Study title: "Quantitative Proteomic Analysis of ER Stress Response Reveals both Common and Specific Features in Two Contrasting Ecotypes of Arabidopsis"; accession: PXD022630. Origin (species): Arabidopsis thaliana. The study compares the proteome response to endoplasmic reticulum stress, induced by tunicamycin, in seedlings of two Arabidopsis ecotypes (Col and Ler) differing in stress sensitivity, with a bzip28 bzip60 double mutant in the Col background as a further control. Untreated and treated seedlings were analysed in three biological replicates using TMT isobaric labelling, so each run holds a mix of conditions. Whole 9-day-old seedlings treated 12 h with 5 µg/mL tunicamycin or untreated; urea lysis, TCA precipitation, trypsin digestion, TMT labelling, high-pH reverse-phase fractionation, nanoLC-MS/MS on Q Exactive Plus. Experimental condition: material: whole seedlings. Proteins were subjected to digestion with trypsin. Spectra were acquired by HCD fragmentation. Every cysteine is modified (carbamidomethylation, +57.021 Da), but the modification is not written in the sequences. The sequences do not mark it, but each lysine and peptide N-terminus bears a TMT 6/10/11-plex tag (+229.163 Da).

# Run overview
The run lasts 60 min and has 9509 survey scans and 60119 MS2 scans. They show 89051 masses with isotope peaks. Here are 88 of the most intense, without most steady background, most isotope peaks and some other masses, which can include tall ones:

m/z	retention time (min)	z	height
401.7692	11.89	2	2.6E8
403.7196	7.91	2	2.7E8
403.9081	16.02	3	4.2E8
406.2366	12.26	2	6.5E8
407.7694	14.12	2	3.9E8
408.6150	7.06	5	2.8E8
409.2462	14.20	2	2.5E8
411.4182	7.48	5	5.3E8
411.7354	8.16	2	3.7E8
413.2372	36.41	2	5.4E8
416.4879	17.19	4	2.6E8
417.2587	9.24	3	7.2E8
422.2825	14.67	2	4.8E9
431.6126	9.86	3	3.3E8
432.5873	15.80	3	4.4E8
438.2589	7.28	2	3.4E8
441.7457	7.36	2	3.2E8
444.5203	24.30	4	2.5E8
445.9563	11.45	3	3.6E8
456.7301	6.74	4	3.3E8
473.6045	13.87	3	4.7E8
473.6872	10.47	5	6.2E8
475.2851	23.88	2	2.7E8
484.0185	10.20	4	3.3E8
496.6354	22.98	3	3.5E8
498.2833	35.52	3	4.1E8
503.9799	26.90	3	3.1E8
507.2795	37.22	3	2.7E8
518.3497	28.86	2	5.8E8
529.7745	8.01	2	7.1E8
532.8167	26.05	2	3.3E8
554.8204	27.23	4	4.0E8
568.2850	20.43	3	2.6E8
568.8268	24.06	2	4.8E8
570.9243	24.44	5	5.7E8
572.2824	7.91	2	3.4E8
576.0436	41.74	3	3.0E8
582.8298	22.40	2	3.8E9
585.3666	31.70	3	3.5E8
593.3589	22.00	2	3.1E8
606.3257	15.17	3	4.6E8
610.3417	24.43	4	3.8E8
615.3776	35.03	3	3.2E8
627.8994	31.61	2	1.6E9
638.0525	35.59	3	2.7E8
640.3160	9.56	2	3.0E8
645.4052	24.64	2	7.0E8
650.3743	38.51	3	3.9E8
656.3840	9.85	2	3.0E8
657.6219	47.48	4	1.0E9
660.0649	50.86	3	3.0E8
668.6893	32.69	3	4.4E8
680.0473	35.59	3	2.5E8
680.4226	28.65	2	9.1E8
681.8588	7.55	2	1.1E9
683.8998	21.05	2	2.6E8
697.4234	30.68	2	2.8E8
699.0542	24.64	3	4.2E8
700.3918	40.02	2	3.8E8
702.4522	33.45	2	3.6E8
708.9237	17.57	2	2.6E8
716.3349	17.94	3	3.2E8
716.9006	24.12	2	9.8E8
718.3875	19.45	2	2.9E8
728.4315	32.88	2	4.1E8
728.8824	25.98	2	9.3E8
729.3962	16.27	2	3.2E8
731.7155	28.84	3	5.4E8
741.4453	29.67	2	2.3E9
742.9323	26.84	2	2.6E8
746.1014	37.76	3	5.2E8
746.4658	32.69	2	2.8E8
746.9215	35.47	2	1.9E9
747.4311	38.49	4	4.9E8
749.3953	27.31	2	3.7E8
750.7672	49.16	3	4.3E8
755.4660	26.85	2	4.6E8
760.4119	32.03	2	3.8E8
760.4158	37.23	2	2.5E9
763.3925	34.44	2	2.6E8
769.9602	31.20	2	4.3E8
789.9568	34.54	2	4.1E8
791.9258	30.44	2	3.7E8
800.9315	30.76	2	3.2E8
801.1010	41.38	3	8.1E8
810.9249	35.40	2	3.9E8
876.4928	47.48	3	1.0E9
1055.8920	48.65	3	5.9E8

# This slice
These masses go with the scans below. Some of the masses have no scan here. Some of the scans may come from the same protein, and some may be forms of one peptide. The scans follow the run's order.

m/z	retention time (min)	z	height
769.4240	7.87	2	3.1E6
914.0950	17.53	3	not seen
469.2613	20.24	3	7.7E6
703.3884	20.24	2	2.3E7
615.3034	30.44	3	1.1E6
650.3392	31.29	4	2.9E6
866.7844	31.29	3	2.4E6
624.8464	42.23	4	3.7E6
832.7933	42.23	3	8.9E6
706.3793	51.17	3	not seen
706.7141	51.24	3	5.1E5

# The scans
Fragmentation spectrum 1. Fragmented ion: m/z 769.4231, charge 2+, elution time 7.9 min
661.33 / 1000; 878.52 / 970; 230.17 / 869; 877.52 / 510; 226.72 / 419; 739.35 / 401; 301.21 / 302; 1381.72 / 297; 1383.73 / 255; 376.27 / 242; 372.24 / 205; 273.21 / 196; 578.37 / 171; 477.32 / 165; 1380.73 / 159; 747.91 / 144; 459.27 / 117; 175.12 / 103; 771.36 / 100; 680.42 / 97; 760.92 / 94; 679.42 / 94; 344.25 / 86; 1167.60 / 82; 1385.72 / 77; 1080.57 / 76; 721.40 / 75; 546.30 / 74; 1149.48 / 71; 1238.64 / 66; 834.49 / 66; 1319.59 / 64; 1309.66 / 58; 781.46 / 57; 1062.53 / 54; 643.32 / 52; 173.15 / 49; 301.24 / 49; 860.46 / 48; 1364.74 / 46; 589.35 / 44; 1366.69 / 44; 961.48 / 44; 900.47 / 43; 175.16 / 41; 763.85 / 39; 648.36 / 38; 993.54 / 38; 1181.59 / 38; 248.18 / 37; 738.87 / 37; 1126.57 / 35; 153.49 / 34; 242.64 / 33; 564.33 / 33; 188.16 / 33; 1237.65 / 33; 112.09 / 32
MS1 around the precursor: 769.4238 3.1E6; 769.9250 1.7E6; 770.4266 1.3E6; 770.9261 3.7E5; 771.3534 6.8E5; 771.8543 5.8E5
Suggested sequence: AASSDPTTTTK - confident
Protein: hypothetical protein (At4g34290, A0A178UX40)
Matched peaks: whole tag 230.17, a1 273.21, b1 301.21, a2 344.25, b2 372.24, y1 376.27, b3 459.27, y2 477.32, b4 546.30, y3 578.37, b5-18 643.32, b5 661.33, y4 679.42, y6 877.52, y10 1237.65

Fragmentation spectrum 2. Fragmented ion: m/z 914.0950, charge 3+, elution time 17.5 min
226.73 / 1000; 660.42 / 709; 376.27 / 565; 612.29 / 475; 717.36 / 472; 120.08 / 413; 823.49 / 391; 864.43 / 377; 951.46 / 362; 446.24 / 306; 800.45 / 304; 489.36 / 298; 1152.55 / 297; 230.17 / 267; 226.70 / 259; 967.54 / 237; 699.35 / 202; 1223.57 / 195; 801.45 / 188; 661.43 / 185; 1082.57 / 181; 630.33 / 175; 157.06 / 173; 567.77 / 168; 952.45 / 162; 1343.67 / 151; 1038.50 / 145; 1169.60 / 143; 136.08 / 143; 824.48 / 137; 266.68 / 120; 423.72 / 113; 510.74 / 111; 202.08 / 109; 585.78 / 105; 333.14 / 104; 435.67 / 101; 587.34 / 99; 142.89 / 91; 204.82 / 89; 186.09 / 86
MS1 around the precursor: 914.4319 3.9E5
Suggested sequence: SEPSSFSSNASSSSSDGSYGNLK - confident
Protein: Probable calcium-binding protein CML35 (CML35, P30188)
Matched peaks: immonium F 120.08, immonium Y 136.08, internal NA 186.09, internal SN 202.08, whole tag 230.17, internal ASSS 333.14, y1 376.27, b2 446.24, y2 489.36, b4 630.33, y4 660.42, y4 isotope 661.43, b5-18 699.35, b5 717.36, y5 823.49, y5 isotope 824.48, b6 864.43, b7 951.46, b7 isotope 952.45, y7 967.54, b8 1038.50, y8 1082.57, b9 1152.55, y9 1169.60, b10 1223.57, y11 1343.67

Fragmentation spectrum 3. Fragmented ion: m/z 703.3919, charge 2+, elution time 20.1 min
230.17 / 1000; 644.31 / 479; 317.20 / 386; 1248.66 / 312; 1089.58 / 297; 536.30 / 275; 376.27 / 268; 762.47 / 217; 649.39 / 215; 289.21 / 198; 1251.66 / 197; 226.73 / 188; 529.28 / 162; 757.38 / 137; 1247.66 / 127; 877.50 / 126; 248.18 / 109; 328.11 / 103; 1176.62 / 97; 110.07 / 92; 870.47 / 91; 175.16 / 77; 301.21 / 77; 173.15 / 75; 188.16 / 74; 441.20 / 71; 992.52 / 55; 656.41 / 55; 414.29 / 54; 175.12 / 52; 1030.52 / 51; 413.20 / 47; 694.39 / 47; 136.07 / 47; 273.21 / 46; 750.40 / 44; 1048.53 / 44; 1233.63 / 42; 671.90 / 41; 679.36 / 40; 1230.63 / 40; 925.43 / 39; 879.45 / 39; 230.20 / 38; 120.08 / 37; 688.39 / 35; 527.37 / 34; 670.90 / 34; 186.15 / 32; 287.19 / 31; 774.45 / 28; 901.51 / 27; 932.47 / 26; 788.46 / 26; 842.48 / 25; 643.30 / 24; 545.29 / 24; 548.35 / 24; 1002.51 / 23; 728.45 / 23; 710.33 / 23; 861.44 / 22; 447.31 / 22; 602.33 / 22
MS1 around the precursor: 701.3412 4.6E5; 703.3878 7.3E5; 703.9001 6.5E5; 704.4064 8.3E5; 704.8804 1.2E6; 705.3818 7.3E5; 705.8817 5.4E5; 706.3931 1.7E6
Suggested sequence: SPDDIICK - confident
Protein: MLP-like protein 328 (MLP328, Q9ZVF3)
Matched peaks: whole tag 230.17, a1 289.21, b1 317.20, internal PDD 328.11, y1 376.27, internal PDDI 441.20, b3 529.28, y2 536.30, y7^2+ 545.29, b4 644.31, y3 649.39, prec-18^2+ 694.39, b5 757.38, y4 762.47, a6 842.48, b6 870.47, y5 877.50, y6 992.52, y7 1089.58

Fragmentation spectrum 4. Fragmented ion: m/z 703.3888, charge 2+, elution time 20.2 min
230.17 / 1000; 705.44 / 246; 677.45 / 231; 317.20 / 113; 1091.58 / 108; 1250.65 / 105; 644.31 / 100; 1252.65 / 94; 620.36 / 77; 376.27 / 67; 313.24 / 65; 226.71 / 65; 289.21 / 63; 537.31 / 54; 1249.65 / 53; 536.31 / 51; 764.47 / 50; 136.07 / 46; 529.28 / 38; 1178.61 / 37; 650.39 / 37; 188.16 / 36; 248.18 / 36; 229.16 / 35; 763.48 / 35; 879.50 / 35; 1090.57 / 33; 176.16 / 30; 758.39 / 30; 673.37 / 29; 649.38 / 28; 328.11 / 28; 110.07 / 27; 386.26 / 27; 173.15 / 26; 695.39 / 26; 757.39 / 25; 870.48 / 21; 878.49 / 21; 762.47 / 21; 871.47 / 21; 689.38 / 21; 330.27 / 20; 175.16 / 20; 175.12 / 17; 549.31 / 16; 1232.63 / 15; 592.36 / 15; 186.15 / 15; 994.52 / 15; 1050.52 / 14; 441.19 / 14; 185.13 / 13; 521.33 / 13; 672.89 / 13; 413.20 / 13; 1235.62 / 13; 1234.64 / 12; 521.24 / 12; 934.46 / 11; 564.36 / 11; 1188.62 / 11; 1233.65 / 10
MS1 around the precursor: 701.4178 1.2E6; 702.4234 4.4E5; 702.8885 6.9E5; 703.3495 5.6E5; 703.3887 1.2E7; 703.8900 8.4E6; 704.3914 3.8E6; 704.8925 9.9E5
Same precursor as scan 3 and at about the same time. Shared peaks include scan 3's b3, b4, b5, b6, y1, y2, y3 and y4.
Suggested sequence: SPDDIICK - confident
Protein: MLP-like protein 328 (MLP328, Q9ZVF3)
Matched peaks: whole tag 230.17, a1 289.21, b1 317.20, y1 376.27, a2 386.26, b3 529.28, y2 536.31, b4 644.31, y3 649.38, b5 757.39, y4 762.47, b6 870.48, b6 isotope 871.47

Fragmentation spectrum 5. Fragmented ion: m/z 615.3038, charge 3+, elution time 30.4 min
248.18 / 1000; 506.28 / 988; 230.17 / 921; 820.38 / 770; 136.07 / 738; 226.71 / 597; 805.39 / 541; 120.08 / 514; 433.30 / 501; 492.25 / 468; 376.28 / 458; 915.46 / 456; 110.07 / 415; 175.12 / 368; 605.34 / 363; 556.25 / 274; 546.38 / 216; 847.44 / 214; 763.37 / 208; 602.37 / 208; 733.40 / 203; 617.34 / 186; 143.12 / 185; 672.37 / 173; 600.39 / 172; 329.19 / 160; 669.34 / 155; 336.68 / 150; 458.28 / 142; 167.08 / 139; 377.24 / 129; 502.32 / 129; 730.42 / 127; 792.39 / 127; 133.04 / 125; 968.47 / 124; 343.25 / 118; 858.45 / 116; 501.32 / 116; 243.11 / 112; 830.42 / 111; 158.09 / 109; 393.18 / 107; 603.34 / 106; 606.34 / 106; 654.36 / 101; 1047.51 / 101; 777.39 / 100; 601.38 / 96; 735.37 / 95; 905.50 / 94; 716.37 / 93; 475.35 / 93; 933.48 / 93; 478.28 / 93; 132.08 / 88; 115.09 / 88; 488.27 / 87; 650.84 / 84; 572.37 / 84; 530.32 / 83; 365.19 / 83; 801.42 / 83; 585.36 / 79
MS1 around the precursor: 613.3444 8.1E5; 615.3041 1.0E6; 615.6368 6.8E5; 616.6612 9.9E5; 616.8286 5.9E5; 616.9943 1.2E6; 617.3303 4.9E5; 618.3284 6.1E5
Suggested sequence: FEPCGLNQLYAM(+15.99)R - confident
Protein: Starch synthase 1, chloroplastic/amyloplastic (SS1, Q9FNF2)
Matched peaks: immonium F 120.08, immonium C(cam) 133.04, immonium Y 136.07, y1-17 158.09, y1 175.12, whole tag 230.17, y3-64 329.19, b1 377.24, y3 393.18, a2 478.28, b2-18 488.27, y4-64 492.25, b2 506.28, y4 556.25, b3 603.34, y5-64 605.34, y5-64 isotope 606.34, y5 669.34, y6-64 733.40, a4 735.37, b4 763.37, a5 792.39, b5 820.38, y7-64 847.44, b6-18 915.46, b6 933.48, b7 1047.51

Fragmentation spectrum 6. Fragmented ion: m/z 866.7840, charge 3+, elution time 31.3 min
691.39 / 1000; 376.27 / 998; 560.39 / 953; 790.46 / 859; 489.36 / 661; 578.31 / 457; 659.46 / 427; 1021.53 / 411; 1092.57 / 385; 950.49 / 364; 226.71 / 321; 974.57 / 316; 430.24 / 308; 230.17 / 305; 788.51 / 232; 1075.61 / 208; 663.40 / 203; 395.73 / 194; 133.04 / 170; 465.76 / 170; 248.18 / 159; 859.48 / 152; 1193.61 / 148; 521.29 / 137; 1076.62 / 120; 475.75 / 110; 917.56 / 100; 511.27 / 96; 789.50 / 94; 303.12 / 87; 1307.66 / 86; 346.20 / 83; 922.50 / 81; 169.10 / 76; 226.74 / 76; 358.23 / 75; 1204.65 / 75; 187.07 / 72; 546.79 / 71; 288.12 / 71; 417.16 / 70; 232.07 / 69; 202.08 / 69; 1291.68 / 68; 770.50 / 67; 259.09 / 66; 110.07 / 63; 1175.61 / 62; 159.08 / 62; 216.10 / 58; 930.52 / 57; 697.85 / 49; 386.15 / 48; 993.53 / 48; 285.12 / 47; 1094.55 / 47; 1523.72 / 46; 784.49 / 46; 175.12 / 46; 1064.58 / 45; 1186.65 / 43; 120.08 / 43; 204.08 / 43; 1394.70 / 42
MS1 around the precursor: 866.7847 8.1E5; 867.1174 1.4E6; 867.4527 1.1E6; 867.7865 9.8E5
Suggested sequence: GAYGIVCAATNSETGEEVAIK - confident
Protein: Mitogen-activated protein kinase 4 (MPK4, Q39024)
Matched peaks: immonium C(cam) 133.04, internal TG 159.08, internal GE 187.07, internal NS 202.08, internal CA-28 204.08, internal TN 216.10, whole tag 230.17, internal CA 232.07, internal EE 259.09, internal ETG 288.12, b2 358.23, y1 376.27, internal ETGE 417.16, y2 489.36, b3 521.29, y3 560.39, b4 578.31, y4 659.46, a5 663.40, b5 691.39, y5-18 770.50, y5 788.51, y5 isotope 789.50, b6 790.46, y6 917.56, a7 922.50, b7 950.49, y7 974.57, a8 993.53, b8 1021.53, a9 1064.58, y8 1075.61, y8 isotope 1076.62, b9 1092.57, b10-18 1175.61, y9-18 1186.65, b10 1193.61, y9 1204.65, y10 1291.68, b11 1307.66, b12 1394.70, b13 1523.72

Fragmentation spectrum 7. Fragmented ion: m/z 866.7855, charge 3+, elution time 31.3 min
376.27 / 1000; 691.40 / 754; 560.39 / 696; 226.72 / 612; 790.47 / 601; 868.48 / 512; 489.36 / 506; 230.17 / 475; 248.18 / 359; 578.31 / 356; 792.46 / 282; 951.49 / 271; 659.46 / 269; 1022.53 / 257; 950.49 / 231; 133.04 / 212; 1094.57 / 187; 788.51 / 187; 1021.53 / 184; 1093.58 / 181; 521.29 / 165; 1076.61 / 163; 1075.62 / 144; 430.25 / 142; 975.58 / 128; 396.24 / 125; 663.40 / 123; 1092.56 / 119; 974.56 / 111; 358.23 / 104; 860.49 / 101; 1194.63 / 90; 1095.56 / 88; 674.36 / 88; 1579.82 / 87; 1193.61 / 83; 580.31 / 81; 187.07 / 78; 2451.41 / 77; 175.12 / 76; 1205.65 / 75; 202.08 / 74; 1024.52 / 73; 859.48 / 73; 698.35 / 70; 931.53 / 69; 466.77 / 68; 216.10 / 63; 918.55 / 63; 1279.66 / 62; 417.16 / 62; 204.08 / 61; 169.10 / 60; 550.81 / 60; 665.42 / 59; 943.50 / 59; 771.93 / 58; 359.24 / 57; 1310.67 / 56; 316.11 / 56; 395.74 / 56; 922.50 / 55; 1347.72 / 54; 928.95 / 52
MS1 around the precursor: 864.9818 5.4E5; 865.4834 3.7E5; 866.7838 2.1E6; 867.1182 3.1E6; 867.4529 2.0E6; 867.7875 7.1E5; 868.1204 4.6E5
The same precursor as scan 6 and at about the same time. Recurring here: scan 6's b10, y1, y2, y3, y4, y5, y7 and y8.
Suggested sequence: GAYGIVCAATNSETGEEVAIK - confident
Protein: Mitogen-activated protein kinase 4 (MPK4, Q39024)
Matched peaks: immonium C(cam) 133.04, internal GE 187.07, internal NS 202.08, internal TN 216.10, whole tag 230.17, internal GEE 316.11, b2 358.23, y1 376.27, internal ETGE 417.16, y2 489.36, b3 521.29, y3 560.39, b4 578.31, y4 659.46, a5 663.40, b5 691.40, y5 788.51, b6 790.47, a7 922.50, b7 950.49, b7 isotope 951.49, y7 974.56, y7 isotope 975.58, b8 1021.53, y8 1075.62, y8 isotope 1076.61, b9 1092.56, b10 1193.61, b10 isotope 1194.63

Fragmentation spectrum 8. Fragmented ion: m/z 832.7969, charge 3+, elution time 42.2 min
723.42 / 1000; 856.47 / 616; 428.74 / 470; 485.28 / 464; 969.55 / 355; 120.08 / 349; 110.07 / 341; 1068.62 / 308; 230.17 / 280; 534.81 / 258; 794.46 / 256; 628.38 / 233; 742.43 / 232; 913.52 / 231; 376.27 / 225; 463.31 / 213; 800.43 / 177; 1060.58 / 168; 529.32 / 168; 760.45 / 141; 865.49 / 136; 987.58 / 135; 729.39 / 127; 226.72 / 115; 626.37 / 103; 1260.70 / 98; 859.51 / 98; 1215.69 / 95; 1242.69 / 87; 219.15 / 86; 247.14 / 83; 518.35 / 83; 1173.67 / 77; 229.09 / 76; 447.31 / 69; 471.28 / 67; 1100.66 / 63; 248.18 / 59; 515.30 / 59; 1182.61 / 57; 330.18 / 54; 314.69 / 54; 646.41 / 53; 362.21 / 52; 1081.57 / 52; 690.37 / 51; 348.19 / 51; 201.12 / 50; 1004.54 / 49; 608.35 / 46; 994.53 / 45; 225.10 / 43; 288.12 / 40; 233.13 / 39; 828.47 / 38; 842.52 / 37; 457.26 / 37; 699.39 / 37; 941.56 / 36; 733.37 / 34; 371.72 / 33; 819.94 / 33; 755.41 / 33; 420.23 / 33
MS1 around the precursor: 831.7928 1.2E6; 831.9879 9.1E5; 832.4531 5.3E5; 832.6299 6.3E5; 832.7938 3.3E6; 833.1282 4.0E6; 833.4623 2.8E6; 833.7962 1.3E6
Suggested sequence: AEVVNNLVFVTSEAAPYSK - confident
Protein: Starch synthase 1, chloroplastic/amyloplastic (SS1, Q9FNF2)
Matched peaks: immonium F 120.08, internal VT 201.12, internal VF-28 219.15, internal NN 229.09, whole tag 230.17, internal VF 247.14, internal SEA 288.12, internal FVT-18 330.18, internal FVT 348.19, y4^2+ 362.21, y1 376.27, y2 463.31, b3 529.32, y3-18 608.35, y3 626.37, b4 628.38, y4 723.42, b5 742.43, y12-18^2+ 755.41, y5 794.46, a6 828.47, b6 856.47, y6 865.49, a7 941.56, b7 969.55, y7 994.53, b8 1068.62, y8 1081.57, y9 1182.61, b9 1215.69

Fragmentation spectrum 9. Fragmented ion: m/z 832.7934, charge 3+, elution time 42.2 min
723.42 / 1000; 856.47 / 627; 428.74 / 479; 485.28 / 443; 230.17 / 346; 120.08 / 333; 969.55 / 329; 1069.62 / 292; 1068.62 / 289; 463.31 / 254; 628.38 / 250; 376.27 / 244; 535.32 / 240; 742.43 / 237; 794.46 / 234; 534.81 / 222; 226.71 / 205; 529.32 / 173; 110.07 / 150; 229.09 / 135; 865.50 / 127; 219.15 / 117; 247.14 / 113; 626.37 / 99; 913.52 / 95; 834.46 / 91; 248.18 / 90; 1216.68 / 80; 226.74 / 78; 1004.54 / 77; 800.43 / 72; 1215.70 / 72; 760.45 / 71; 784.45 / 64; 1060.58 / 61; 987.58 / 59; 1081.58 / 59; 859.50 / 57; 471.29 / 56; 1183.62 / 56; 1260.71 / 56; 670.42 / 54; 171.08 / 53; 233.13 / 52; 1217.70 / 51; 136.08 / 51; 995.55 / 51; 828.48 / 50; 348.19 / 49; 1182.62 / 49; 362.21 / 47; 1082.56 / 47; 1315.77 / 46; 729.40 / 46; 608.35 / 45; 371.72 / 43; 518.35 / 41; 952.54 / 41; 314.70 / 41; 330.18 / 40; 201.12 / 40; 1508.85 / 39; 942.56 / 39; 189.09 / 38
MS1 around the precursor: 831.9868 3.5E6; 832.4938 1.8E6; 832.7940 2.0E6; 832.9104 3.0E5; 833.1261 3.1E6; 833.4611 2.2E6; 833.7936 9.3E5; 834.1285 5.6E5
Same precursor as scan 8 and at about the same time. Recurring here: scan 8's y2, y3, y4, y4^2+, y5, y6, y8 and y9.
Suggested sequence: AEVVNNLVFVTSEAAPYSK - confident
Protein: Starch synthase 1, chloroplastic/amyloplastic (SS1, Q9FNF2)
Matched peaks: immonium F 120.08, immonium Y 136.08, internal TS-18 171.08, internal TS 189.09, internal VT 201.12, internal VF-28 219.15, internal NN 229.09, whole tag 230.17, internal VF 247.14, internal FVT-18 330.18, internal FVT 348.19, y4^2+ 362.21, y1 376.27, y2 463.31, b3 529.32, y3 626.37, b4 628.38, y4 723.42, b5 742.43, y5 794.46, a6 828.48, b6 856.47, y6 865.50, b7-17 952.54, b7 969.55, b8 1068.62, b8 isotope 1069.62, y8 1081.58, y9 1182.62, y9 isotope 1183.62, b9 1215.70

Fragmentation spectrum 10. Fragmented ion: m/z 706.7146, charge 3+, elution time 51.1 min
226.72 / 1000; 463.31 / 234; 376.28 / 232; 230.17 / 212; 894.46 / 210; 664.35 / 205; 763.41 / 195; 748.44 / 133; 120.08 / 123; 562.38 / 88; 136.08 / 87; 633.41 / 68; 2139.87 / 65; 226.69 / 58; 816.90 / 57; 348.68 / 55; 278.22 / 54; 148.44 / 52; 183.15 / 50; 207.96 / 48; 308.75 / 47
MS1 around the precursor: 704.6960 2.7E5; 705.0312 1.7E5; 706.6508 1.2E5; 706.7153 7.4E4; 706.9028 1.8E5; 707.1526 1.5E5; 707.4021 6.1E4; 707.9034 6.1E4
Suggested sequence: TAFDVMLQAYDAVSK selected as M+1 - confident
Protein: At4g36420/C7A10_940 (C7A10.940, O23238)
Matched peaks: immonium F 120.08, immonium Y 136.08, whole tag 230.17, y1 376.28, y2 463.31, y3 562.38, y4 633.41, b4 664.35, y5 748.44, b5 763.41, b6 894.46

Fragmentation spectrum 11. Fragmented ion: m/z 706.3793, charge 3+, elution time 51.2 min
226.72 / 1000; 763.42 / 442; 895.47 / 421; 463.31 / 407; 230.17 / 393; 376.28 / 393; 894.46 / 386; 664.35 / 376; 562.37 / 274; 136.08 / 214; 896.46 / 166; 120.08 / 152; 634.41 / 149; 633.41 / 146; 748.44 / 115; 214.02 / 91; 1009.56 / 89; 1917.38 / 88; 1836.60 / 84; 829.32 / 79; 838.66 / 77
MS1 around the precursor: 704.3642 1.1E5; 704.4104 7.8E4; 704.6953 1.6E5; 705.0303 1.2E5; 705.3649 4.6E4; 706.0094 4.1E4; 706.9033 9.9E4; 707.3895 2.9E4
Suggested sequence: TAFDVMLQAYDAVSK - confident
Protein: At4g36420/C7A10_940 (C7A10.940, O23238)
Matched peaks: immonium F 120.08, immonium Y 136.08, whole tag 230.17, y1 376.28, y2 463.31, y3 562.37, y4 633.41, b4 664.35, y5 748.44, b5 763.42, b6 894.46, b6 isotope 895.47, b6 2nd isotope 896.46

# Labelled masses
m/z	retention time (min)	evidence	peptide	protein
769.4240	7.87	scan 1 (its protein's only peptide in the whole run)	AASSDPTTTTK	hypothetical protein (A0A178UX40) (rests on one peptide)
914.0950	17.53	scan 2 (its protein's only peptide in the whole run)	SEPSSFSSNASSSSSDGSYGNLK	CML35 (rests on one peptide)
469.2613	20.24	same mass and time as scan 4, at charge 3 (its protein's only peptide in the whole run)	SPDDIICK	MLP328 (rests on one peptide)
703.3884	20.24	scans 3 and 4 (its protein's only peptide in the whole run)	SPDDIICK	MLP328 (rests on one peptide)
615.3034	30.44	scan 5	FEPCGLNQLYAM(+15.99)R	SS1
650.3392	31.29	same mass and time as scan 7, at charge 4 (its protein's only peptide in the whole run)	GAYGIVCAATNSETGEEVAIK	MPK4 (rests on one peptide)
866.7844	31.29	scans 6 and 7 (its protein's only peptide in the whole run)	GAYGIVCAATNSETGEEVAIK	MPK4 (rests on one peptide)
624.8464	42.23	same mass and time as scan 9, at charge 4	AEVVNNLVFVTSEAAPYSK	SS1
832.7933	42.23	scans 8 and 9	AEVVNNLVFVTSEAAPYSK	SS1
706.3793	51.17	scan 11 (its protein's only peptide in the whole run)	TAFDVMLQAYDAVSK	C7A10.940 (rests on one peptide)
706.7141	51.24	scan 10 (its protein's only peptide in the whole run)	TAFDVMLQAYDAVSK selected as M+1	C7A10.940 (rests on one peptide)

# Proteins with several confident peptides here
- Scans 5, 8 and 9: 2 peptides of Starch synthase 1, chloroplastic/amyloplastic (SS1, Q9FNF2). These scans cover residues 138-156 and 542-554 of its 652 residues.